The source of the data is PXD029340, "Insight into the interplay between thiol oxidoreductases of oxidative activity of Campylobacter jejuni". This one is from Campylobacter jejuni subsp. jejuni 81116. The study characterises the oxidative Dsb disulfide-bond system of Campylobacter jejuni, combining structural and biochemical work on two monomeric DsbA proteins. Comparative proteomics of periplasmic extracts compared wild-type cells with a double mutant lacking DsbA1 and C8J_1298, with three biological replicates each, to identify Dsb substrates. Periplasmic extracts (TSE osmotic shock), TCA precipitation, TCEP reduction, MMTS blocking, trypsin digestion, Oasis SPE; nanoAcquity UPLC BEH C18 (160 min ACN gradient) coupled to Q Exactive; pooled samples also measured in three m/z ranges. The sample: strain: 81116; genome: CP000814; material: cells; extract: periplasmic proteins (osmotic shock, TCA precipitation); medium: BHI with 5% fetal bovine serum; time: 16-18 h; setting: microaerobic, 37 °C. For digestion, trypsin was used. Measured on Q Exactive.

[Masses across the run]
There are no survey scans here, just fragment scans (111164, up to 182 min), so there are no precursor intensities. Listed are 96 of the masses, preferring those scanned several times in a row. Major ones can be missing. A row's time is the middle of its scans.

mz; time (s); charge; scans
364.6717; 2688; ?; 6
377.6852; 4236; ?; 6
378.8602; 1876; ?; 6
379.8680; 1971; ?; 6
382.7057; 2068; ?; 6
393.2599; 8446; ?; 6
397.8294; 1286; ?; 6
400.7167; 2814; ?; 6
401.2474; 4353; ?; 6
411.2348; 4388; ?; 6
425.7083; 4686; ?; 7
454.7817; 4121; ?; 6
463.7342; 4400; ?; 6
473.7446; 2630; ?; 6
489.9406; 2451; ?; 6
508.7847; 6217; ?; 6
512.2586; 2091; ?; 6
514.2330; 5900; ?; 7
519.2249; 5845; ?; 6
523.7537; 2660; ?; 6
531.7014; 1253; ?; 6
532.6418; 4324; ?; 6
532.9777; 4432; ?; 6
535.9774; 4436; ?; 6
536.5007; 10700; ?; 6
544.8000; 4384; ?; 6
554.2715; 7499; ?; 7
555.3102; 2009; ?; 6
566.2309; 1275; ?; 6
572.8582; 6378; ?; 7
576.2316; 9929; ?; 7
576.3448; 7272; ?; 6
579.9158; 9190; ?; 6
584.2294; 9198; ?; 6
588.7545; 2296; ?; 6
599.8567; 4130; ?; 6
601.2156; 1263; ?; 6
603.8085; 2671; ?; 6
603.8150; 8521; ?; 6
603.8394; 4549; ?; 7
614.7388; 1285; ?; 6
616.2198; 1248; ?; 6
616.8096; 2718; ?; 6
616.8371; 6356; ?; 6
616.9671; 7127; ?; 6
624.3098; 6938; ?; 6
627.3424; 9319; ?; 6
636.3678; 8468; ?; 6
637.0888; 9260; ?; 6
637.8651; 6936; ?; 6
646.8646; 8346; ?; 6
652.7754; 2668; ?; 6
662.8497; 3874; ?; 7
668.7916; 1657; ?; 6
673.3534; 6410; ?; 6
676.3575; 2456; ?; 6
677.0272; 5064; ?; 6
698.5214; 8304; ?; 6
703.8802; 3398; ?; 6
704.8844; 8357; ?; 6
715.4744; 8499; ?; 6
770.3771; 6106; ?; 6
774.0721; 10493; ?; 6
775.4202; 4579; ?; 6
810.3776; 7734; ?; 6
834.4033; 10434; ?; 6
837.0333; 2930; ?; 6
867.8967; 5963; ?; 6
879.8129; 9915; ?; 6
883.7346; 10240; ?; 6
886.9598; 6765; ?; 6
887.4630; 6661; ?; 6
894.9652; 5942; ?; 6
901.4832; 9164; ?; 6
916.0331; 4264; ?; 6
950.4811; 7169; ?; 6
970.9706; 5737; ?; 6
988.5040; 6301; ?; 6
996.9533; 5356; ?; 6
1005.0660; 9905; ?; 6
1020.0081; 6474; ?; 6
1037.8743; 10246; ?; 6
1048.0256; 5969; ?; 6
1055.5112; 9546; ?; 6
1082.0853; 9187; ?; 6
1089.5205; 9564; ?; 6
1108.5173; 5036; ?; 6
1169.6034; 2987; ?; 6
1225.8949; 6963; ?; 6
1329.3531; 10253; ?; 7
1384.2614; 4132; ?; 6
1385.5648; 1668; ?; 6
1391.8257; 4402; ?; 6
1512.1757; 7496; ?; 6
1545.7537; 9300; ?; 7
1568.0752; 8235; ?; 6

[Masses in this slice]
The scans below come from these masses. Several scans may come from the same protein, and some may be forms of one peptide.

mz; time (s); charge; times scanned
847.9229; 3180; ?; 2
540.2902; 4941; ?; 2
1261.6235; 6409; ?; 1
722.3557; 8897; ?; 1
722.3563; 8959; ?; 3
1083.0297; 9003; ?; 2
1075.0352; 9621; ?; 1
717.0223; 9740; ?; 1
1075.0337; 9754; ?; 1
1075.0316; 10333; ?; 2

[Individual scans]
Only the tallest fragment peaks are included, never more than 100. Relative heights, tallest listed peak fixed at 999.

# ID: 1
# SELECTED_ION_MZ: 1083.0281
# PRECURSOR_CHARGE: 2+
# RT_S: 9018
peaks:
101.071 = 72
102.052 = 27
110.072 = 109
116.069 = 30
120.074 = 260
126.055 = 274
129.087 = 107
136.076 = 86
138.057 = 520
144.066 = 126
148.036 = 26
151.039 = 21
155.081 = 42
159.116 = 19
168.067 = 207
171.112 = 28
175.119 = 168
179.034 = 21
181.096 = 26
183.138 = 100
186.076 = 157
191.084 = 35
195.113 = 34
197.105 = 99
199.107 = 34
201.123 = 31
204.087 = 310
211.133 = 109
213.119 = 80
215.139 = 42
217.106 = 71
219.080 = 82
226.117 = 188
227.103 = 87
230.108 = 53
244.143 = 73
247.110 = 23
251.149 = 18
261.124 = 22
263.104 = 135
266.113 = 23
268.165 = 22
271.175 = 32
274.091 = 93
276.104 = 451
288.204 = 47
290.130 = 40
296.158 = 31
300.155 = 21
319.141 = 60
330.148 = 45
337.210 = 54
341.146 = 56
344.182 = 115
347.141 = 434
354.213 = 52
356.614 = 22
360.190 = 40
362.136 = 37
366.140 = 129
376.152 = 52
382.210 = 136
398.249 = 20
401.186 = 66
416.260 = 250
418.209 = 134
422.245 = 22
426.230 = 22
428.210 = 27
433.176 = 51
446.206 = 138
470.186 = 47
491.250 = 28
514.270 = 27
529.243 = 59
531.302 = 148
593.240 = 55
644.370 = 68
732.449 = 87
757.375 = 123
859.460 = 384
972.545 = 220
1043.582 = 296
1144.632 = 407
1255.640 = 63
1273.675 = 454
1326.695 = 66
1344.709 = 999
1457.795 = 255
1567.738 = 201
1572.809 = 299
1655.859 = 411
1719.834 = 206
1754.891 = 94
Ion assignments: 175.119 [y1], 288.204 [y2], 416.260 [y3], 644.370 [y5], 859.460 [y7], 972.545 [y8], 1043.582 [y9], 1144.632 [y10], 1273.675 [y11], 1344.709 [y12], 1457.795 [y13], 1572.809 [y14], 1719.834 [y15], 276.104 [b3], 347.141 [b4], 446.206 [b5], 593.240 [b6], 271.175 [y2-NH3], 398.249 [y3-H2O], 1326.695 [y12-H2O], 1655.859 [y15-CH4SO], 382.210 [b5-CH4SO], 529.243 [b6-CH4SO], 101.071 [a2], 319.141 [a4], 418.209 [a5], 171.112 [internal AV], 191.084 [internal AM(ox)-CO], 215.139 [internal IT], 219.080 [internal AM(ox)], 247.110 [internal VM(ox)], 300.155 [internal DIA], 362.136 [internal VM(ox)D], 376.152 [internal M(ox)DI], 433.176 [internal AVM(ox)D]
Suggested sequence: GAM(ox)AVM(ox)DIAETAITNLDQIR
ID confidence: near certain
Source protein: Flagellin A (flaA, P22251) (or a close relative)

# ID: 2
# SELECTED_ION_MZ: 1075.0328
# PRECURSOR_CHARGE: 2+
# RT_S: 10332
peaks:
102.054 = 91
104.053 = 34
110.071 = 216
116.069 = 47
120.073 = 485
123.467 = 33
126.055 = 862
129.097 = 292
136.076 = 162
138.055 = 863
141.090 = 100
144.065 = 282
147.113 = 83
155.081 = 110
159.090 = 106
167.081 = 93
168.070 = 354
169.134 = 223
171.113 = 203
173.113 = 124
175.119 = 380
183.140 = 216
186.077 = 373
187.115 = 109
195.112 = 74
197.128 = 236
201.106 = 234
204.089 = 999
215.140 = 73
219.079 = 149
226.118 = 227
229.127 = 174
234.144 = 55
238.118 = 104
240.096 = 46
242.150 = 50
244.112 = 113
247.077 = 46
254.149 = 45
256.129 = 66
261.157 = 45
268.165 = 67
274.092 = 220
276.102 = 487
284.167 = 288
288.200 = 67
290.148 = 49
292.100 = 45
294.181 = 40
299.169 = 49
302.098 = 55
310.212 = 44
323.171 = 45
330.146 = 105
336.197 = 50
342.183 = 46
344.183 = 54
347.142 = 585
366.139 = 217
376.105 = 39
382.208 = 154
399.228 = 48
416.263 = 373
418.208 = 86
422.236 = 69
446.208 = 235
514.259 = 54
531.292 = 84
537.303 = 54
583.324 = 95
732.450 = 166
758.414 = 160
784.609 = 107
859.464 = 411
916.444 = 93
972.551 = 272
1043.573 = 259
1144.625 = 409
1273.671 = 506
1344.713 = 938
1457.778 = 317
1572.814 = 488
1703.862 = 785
Compared with scan 1, this peptide measures about 15.99 Da lighter. The peaks in common include that scan's y7, y8, y9, y10, y11, y12, y13 and y14. Moved by the same mass: scan 1's y15 to 1703.862.
Ion assignments: 175.119 [y1], 288.200 [y2], 416.263 [y3], 531.292 [y4], 758.414 [y6], 859.464 [y7], 972.551 [y8], 1043.573 [y9], 1144.625 [y10], 1273.671 [y11], 1344.713 [y12], 1457.778 [y13], 1572.814 [y14], 1703.862 [y15], 276.102 [b3], 347.142 [b4], 446.208 [b5], 399.228 [y3-NH3], 514.259 [y4-NH3], 382.208 [b5-CH4SO], 102.054 [imm E], 104.053 [imm M]
Suggested sequence: GAM(ox)AVMDIAETAITNLDQIR
ID confidence: near certain
Source protein: Flagellin A (flaA, P22251) (or a close relative)

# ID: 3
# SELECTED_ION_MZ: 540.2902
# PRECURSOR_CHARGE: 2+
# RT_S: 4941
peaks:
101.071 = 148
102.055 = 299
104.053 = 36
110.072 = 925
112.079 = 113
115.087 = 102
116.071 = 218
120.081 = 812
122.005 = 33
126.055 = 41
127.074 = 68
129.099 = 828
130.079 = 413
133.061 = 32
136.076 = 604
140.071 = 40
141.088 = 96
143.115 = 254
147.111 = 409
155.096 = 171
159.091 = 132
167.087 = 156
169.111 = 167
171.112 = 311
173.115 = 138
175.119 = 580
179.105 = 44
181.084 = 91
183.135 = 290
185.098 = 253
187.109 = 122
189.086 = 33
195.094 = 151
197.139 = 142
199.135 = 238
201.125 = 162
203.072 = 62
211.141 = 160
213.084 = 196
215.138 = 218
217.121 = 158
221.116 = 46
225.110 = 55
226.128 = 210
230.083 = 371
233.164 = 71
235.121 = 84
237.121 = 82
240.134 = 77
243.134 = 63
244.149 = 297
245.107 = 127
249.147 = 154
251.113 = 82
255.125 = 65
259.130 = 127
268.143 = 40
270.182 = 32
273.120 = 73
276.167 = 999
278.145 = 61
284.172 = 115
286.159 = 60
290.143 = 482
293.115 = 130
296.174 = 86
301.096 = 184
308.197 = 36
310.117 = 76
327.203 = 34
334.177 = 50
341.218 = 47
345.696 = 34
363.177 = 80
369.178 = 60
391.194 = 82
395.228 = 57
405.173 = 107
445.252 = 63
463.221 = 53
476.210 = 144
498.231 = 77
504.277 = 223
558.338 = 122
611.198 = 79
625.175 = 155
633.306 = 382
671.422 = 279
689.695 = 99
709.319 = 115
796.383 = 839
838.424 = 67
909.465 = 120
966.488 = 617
Ion assignments: 175.119 [y1], 276.167 [y2], 391.194 [y3], 504.277 [y4], 796.383 [y6], 909.465 [y7], 966.488 [y8], 171.112 [b2], 334.177 [internal GIY], 463.221 [internal GIYE], 102.055 [imm E], 136.076 [imm Y]
Suggested sequence: IGIYELDTR
ID confidence: near certain
Source protein: Carbamoyl phosphate synthase small chain (carA, Q9PMG8)

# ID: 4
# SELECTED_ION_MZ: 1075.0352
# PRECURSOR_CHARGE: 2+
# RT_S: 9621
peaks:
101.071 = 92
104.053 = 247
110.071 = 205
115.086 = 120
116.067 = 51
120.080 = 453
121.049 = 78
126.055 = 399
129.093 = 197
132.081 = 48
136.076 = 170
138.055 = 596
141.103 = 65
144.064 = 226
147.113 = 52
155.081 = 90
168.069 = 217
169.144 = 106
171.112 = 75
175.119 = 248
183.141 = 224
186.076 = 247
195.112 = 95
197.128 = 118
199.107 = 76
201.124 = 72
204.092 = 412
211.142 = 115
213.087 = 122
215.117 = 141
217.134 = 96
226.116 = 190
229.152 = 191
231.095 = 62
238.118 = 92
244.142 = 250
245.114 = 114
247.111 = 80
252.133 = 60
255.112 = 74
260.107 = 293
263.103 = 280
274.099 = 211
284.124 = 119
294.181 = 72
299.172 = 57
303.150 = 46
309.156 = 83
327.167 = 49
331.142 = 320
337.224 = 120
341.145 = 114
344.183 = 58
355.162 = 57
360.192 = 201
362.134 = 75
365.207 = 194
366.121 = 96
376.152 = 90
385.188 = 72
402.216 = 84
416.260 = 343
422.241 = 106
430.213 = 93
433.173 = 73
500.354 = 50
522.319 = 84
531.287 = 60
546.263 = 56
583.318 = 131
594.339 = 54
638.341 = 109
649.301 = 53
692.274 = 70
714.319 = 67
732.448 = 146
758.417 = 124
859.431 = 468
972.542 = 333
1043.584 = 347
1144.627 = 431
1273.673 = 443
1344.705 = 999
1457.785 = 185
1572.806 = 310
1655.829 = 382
The same precursor as scan 2, but 12 min earlier. A modification may sit on another residue here, which would move the fragments between the two sites. The peaks in common include scan 2's y6, y8, y9, y10, y11, y12, y13 and y14.
Ion assignments: 175.119 [y1], 416.260 [y3], 531.287 [y4], 758.417 [y6], 972.542 [y8], 1043.584 [y9], 1144.627 [y10], 1273.673 [y11], 1344.705 [y12], 1457.785 [y13], 1572.806 [y14], 260.107 [b3], 331.142 [b4], 430.213 [b5], 692.274 [b7], 101.071 [a2], 303.150 [a4], 402.216 [a5], 362.134 [internal VM(ox)D], 376.152 [internal M(ox)DI], 433.173 [internal AVM(ox)D], 104.053 [imm M]
Suggested sequence: GAMAVM(ox)DIAETAITNLDQIR
ID confidence: near certain
Source protein: Flagellin A (flaA, P22251) (or a close relative)

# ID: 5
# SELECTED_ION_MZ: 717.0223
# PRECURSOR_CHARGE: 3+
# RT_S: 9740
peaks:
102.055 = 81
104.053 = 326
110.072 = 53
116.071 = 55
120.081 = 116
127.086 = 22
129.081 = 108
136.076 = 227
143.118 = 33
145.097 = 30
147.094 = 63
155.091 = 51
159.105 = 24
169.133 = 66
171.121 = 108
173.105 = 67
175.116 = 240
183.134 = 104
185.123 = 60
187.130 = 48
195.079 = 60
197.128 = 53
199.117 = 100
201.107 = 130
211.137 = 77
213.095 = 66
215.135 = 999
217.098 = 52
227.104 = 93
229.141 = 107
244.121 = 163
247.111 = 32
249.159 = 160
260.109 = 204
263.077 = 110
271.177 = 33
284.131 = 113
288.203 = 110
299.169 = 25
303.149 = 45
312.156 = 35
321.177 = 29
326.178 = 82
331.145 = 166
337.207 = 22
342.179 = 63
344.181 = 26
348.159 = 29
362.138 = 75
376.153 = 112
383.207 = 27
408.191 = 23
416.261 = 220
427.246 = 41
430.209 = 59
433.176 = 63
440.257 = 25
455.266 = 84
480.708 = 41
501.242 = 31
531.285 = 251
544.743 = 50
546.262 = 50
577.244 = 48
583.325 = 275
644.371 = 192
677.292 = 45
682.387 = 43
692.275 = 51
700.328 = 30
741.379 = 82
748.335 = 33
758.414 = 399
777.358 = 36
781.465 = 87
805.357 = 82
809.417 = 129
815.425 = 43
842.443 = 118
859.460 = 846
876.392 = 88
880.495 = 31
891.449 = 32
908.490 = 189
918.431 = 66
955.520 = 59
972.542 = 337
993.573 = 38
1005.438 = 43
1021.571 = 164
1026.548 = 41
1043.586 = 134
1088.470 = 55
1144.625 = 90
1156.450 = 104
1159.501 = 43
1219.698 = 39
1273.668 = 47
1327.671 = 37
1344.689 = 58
Same neutral mass as scan 2, at another charge, but 10 min earlier. A modification may sit on another residue here, which would move the fragments between the two sites. Recurring here: that scan's y4, y6, y7, y8, y9, y10, y11 and y12.
Ion assignments: 175.116 [y1], 288.203 [y2], 416.261 [y3], 531.285 [y4], 644.371 [y5], 758.414 [y6], 859.460 [y7], 972.542 [y8], 1043.586 [y9], 1144.625 [y10], 1273.668 [y11], 1344.689 [y12], 260.109 [b3], 331.145 [b4], 430.209 [b5], 577.244 [b6], 692.275 [b7], 805.357 [b8], 876.392 [b9], 1005.438 [b10], 271.177 [y2-NH3], 741.379 [y6-NH3], 842.443 [y7-NH3], 955.520 [y8-NH3], 1026.548 [y9-NH3], 1327.671 [y12-NH3], 1088.470 [b11-H2O], 1159.501 [b12-H2O], 303.149 [a4], 777.358 [a8], 247.111 [internal VM(ox)], 362.138 [internal VM(ox)D], 376.153 [internal M(ox)DI], 433.176 [internal AVM(ox)D], 102.055 [imm E], 104.053 [imm M]
Suggested sequence: GAMAVM(ox)DIAETAITNLDQIR
ID confidence: near certain
Source protein: Flagellin A (flaA, P22251) (or a close relative)

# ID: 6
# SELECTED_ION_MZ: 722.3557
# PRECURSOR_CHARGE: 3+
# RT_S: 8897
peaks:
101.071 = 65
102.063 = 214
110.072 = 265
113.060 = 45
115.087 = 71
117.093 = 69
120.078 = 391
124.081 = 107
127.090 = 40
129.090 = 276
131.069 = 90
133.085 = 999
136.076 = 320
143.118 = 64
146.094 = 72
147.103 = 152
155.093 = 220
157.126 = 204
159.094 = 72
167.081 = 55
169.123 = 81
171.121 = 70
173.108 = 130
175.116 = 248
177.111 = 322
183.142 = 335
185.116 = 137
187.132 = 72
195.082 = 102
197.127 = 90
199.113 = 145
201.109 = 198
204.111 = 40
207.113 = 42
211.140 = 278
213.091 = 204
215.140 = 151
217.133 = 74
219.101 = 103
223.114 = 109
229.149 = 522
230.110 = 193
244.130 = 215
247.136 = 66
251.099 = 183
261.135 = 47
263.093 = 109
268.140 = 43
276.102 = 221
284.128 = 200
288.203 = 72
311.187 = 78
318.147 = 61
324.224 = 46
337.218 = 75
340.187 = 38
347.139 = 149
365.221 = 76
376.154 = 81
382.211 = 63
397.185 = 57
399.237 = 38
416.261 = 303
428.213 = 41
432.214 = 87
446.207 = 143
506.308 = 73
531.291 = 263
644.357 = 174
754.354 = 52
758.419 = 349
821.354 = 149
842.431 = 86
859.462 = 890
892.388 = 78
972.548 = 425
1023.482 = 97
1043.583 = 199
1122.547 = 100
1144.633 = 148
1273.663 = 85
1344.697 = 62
The same neutral mass as scan 1, at another charge, but 2 min earlier. Recurring here: that scan's b5, y2, y3, y7, y8, y9, y10 and y11.
Ion assignments: 288.203 [y2], 416.261 [y3], 531.291 [y4], 758.419 [y6], 859.462 [y7], 972.548 [y8], 1043.583 [y9], 1144.633 [y10], 1273.663 [y11], 276.102 [b3], 347.139 [b4], 446.207 [b5], 821.354 [b8], 892.388 [b9], 399.237 [y3-NH3], 842.431 [y7-NH3], 382.211 [b5-CH4SO], 101.071 [a2], 318.147 [internal M(ox)AV], 376.154 [internal M(ox)DI]
Suggested sequence: GAM(ox)AVM(ox)DIAETAITNLDQIR
ID confidence: near certain
Source protein: Flagellin A (flaA, P22251) (or a close relative)

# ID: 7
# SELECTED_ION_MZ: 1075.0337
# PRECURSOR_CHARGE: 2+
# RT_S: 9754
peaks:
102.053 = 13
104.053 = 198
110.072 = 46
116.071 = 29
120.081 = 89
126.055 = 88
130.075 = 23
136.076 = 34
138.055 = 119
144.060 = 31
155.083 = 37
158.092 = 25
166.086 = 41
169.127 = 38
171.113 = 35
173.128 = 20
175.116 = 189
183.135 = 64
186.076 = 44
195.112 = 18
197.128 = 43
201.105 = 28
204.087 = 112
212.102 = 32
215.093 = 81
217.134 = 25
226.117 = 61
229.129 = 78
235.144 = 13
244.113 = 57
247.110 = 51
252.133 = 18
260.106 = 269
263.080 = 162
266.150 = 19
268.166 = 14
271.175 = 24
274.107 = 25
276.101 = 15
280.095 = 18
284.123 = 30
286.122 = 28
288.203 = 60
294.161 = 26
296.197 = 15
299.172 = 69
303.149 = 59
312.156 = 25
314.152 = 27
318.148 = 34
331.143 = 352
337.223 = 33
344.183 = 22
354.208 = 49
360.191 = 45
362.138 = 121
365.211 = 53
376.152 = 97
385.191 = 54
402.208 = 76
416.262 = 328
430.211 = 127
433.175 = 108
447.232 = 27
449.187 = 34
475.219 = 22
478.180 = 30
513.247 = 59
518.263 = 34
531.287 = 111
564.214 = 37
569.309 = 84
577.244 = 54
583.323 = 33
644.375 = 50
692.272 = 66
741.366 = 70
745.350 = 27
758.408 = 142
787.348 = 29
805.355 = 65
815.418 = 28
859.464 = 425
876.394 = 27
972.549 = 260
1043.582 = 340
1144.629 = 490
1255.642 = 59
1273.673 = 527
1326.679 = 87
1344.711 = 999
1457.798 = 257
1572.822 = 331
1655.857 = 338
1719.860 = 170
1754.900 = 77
Same precursor as scan 2, but 10 min earlier. A modification may sit on another residue here, which would move the fragments between the two sites. Recurring here: that scan's y7, y8, y9, y10, y11, y12, y13 and y14.
Ion assignments: 175.116 [y1], 288.203 [y2], 416.262 [y3], 531.287 [y4], 644.375 [y5], 758.408 [y6], 859.464 [y7], 972.549 [y8], 1043.582 [y9], 1144.629 [y10], 1273.673 [y11], 1344.711 [y12], 1457.798 [y13], 1572.822 [y14], 1719.860 [y15], 260.106 [b3], 331.143 [b4], 430.211 [b5], 577.244 [b6], 692.272 [b7], 805.355 [b8], 876.394 [b9], 158.092 [y1-NH3], 271.175 [y2-NH3], 1655.857 [y15-CH4SO], 513.247 [b6-CH4SO], 787.348 [b8-H2O], 303.149 [a4], 171.113 [internal AV], 247.110 [internal VM(ox)], 318.148 [internal AVM(ox)], 362.138 [internal VM(ox)D], 376.152 [internal M(ox)DI], 433.175 [internal AVM(ox)D], 449.187 [internal MAVM(ox)], 475.219 [internal VM(ox)DI], 104.053 [imm M]
Suggested sequence: GAMAVM(ox)DIAETAITNLDQIR
ID confidence: near certain
Source protein: Flagellin A (flaA, P22251) (or a close relative)

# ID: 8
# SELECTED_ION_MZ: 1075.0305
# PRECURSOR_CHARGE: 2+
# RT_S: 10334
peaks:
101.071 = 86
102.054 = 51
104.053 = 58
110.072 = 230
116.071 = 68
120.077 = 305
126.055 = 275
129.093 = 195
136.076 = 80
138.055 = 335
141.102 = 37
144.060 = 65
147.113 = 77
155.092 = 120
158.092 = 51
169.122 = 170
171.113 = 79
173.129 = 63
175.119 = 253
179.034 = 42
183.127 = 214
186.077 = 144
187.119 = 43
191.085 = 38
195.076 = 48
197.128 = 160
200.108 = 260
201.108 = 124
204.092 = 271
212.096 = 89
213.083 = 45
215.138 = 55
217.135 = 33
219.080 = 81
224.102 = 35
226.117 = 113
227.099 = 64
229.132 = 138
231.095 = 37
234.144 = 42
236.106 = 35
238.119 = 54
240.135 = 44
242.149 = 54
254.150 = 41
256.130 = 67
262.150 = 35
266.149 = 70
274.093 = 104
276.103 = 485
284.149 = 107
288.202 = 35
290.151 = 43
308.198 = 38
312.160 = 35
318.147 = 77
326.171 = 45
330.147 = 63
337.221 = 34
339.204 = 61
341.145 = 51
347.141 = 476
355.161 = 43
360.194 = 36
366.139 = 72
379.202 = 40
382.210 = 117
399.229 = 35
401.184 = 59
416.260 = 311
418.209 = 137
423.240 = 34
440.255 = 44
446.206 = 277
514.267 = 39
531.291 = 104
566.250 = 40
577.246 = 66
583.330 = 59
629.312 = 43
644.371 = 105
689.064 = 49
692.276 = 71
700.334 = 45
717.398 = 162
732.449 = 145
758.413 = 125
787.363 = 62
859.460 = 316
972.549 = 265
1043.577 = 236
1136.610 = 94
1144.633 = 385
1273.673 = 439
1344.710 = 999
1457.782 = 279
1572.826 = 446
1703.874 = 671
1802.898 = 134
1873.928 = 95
The same neutral mass as scan 5, at another charge, but 10 min later. A modification may sit on another residue here, which would move the fragments between the two sites. The peaks in common include scan 5's y5, y6, y7, y8, y9, y10, y11 and y12.
Ion assignments: 175.119 [y1], 288.202 [y2], 416.260 [y3], 531.291 [y4], 644.371 [y5], 758.413 [y6], 859.460 [y7], 972.549 [y8], 1043.577 [y9], 1144.633 [y10], 1273.673 [y11], 1344.710 [y12], 1457.782 [y13], 1572.826 [y14], 1703.874 [y15], 1802.898 [y16], 276.103 [b3], 347.141 [b4], 446.206 [b5], 577.246 [b6], 692.276 [b7], 158.092 [y1-NH3], 399.229 [y3-NH3], 514.267 [y4-NH3], 382.210 [b5-CH4SO], 101.071 [a2], 418.209 [a5], 171.113 [internal AV], 191.085 [internal AM(ox)-CO], 197.128 [internal IT-H2O], 215.138 [internal IT], 219.080 [internal AM(ox)], 231.095 [internal ET], 242.149 [internal QI], 318.147 [internal M(ox)AV], 102.054 [imm E], 104.053 [imm M]
Suggested sequence: GAM(ox)AVMDIAETAITNLDQIR
ID confidence: near certain
Source protein: Flagellin A (flaA, P22251) (or a close relative)

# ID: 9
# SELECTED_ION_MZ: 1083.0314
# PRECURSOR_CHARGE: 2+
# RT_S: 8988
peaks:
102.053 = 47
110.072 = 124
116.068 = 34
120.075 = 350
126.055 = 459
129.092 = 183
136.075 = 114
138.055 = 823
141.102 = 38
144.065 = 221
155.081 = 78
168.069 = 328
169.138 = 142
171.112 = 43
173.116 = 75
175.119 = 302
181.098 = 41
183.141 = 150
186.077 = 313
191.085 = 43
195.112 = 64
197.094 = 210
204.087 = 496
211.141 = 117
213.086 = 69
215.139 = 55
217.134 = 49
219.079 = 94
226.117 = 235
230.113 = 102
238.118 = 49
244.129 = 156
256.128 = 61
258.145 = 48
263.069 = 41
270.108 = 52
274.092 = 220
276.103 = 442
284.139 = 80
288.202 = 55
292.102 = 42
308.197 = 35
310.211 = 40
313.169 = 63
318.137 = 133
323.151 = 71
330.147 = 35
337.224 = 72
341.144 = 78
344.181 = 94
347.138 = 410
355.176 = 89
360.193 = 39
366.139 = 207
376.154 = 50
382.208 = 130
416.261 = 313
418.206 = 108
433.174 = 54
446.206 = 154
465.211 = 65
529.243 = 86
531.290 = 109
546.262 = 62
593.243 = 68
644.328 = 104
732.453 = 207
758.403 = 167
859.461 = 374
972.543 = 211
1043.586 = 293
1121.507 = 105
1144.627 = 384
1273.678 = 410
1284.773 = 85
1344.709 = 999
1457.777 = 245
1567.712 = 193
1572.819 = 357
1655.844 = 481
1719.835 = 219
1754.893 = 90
Same neutral mass as scan 6, in a different charge state, but 2 min later. Recurring here: scan 6's y3, y4, y6, y7, y8, y9, y10 and y11.
Ion assignments: 175.119 [y1], 288.202 [y2], 416.261 [y3], 531.290 [y4], 758.403 [y6], 859.461 [y7], 972.543 [y8], 1043.586 [y9], 1144.627 [y10], 1273.678 [y11], 1344.709 [y12], 1457.777 [y13], 1572.819 [y14], 1719.835 [y15], 276.103 [b3], 347.138 [b4], 446.206 [b5], 593.243 [b6], 382.208 [b5-CH4SO], 529.243 [b6-CH4SO], 376.154 [internal M(ox)DI], 433.174 [internal AVM(ox)D]
Suggested sequence: GAM(ox)AVM(ox)DIAETAITNLDQIR
ID confidence: near certain
Source protein: Flagellin A (flaA, P22251) (or a close relative)

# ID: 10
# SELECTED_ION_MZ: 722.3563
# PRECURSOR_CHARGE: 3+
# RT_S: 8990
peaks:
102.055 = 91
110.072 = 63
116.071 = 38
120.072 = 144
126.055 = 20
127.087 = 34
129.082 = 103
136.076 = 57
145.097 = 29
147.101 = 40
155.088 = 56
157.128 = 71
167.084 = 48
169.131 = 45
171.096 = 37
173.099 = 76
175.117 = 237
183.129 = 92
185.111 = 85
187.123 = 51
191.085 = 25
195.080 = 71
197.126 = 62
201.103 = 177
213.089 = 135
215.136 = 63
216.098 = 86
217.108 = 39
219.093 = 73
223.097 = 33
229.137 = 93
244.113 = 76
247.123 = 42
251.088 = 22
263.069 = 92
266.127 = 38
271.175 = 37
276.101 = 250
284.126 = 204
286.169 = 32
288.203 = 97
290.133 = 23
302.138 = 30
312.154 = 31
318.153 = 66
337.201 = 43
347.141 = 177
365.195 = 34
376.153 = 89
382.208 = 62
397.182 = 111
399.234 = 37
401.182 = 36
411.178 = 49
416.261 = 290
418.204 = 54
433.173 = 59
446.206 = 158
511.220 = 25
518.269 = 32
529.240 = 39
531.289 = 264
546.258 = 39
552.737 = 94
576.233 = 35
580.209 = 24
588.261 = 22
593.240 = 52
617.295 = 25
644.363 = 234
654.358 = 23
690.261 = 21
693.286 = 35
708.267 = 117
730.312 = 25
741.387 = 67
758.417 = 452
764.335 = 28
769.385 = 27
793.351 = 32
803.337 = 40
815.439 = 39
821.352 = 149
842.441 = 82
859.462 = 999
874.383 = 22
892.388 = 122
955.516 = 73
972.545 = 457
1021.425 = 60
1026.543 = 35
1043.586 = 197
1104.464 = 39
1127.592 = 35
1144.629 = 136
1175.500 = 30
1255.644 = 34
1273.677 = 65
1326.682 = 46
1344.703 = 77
The same neutral mass as scan 9, in a different charge state and at about the same time. Shared peaks include scan 9's y4, y6, y7, y8, y9, y10, y11 and y12.
Ion assignments: 175.117 [y1], 288.203 [y2], 416.261 [y3], 531.289 [y4], 758.417 [y6], 859.462 [y7], 972.545 [y8], 1043.586 [y9], 1144.629 [y10], 1273.677 [y11], 1344.703 [y12], 276.101 [b3], 347.141 [b4], 446.206 [b5], 593.240 [b6], 708.267 [b7], 821.352 [b8], 892.388 [b9], 1021.425 [b10], 271.175 [y2-NH3], 399.234 [y3-NH3], 741.387 [y6-NH3], 842.441 [y7-NH3], 955.516 [y8-NH3], 382.208 [b5-CH4SO], 529.240 [b6-CH4SO], 690.261 [b7-H2O], 803.337 [b8-H2O], 874.383 [b9-H2O], 1104.464 [b11-H2O], 1175.500 [b12-H2O], 197.126 [internal IT-H2O], 215.136 [internal IT], 216.098 [internal TN], 263.069 [internal M(ox)D], 376.153 [internal M(ox)DI], 433.173 [internal AVM(ox)D], 102.055 [imm E]
Suggested sequence: GAM(ox)AVM(ox)DIAETAITNLDQIR
ID confidence: near certain
Source protein: Flagellin A (flaA, P22251) (or a close relative)

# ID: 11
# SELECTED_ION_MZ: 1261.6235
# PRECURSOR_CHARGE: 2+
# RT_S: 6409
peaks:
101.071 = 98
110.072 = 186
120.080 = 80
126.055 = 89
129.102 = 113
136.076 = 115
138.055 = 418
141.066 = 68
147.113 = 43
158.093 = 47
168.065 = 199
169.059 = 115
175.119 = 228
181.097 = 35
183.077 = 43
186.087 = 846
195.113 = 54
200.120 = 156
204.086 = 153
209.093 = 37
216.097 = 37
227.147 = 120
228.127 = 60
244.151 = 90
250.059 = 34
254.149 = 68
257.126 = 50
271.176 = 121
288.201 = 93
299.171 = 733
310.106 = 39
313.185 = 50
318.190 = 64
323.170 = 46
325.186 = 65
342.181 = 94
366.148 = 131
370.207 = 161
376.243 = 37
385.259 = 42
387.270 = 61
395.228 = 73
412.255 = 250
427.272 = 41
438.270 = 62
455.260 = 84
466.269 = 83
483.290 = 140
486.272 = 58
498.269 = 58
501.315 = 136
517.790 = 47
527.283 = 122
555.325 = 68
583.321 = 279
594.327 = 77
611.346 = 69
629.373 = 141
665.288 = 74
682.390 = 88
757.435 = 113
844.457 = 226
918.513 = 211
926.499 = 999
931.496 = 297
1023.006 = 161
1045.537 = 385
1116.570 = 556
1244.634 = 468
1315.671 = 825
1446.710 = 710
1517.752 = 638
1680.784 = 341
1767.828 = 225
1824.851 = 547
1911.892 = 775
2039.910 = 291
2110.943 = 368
Ion assignments: 175.119 [y1], 288.201 [y2], 387.270 [y3], 501.315 [y4], 629.373 [y5], 757.435 [y6], 844.457 [y7], 931.496 [y8], 1045.537 [y9], 1116.570 [y10], 1244.634 [y11], 1315.671 [y12], 1446.710 [y13], 1517.752 [y14], 1680.784 [y15], 1767.828 [y16], 1824.851 [y17], 1911.892 [y18], 186.087 [b2], 299.171 [b3], 412.255 [b4], 483.290 [b5], 611.346 [b6], 169.059 [b2-NH3], 395.228 [b4-NH3], 466.269 [b5-NH3], 594.327 [b6-NH3], 158.093 [a2], 271.176 [a3], 216.097 [internal QS], 257.126 [internal QQ], 313.185 [internal LAQ], 366.148 [internal YAM], 455.260 [internal QNVL], 101.071 [imm Q], 136.076 [imm Y]
Suggested sequence: ANILAQSGSYAMAQANSSQQNVLR
ID confidence: near certain
Source protein: Flagellin A (flaA, P22251)

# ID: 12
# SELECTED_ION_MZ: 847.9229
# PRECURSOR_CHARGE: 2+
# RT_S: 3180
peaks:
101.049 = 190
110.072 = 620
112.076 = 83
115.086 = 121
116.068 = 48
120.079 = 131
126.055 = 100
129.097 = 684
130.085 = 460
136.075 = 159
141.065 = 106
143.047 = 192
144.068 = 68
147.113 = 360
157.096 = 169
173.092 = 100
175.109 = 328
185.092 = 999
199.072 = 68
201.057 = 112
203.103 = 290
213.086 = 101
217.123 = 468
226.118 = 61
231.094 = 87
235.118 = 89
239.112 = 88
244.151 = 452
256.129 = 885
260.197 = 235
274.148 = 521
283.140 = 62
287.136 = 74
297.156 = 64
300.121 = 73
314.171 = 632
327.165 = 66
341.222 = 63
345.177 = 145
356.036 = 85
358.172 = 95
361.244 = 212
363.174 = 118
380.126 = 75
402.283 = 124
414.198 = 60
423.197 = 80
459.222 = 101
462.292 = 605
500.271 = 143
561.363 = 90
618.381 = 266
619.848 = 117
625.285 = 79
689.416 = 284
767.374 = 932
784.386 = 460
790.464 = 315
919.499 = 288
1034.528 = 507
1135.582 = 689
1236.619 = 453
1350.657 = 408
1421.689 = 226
Ion assignments: 147.113 [y1], 260.197 [y2], 361.244 [y3], 462.292 [y4], 561.363 [y5], 618.381 [y6], 689.416 [y7], 790.464 [y8], 919.499 [y9], 1034.528 [y10], 1135.582 [y11], 1236.619 [y12], 1350.657 [y13], 1421.689 [y14], 203.103 [b2], 345.177 [b4], 459.222 [b5], 130.085 [y1-NH3], 185.092 [b2-H2O], 256.129 [b3-H2O], 327.165 [b4-H2O], 175.109 [a2], 157.096 [internal GV], 173.092 [internal TA], 287.136 [internal ANT], 358.172 [internal TAAN]
Suggested sequence: TTAANTTDETAGVTTLK
ID confidence: near certain
Source protein: Flagellin A (flaA, P22251) (or a close relative)

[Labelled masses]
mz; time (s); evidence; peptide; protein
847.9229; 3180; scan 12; TTAANTTDETAGVTTLK; flaA (or a close relative)
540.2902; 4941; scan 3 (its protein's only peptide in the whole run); IGIYELDTR; carA (rests on one peptide)
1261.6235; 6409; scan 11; ANILAQSGSYAMAQANSSQQNVLR; flaA
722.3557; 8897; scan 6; GAM(ox)AVM(ox)DIAETAITNLDQIR; flaA (or a close relative)
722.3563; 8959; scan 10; GAM(ox)AVM(ox)DIAETAITNLDQIR; flaA (or a close relative)
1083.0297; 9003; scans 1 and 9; GAM(ox)AVM(ox)DIAETAITNLDQIR; flaA (or a close relative)
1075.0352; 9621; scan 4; GAMAVM(ox)DIAETAITNLDQIR; flaA (or a close relative)
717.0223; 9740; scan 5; GAMAVM(ox)DIAETAITNLDQIR; flaA (or a close relative)
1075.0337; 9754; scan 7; GAMAVM(ox)DIAETAITNLDQIR; flaA (or a close relative)
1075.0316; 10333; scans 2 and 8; GAM(ox)AVMDIAETAITNLDQIR; flaA (or a close relative)

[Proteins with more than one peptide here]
- Scans 1, 2, 4, 5, 6, 7, 8, 9, 10, 11 and 12: 3 peptides of Flagellin A (flaA, P22251). These scans cover residues 468-504 and 550-573 of its 576 residues. 2 of the peptides could also come from a close relative.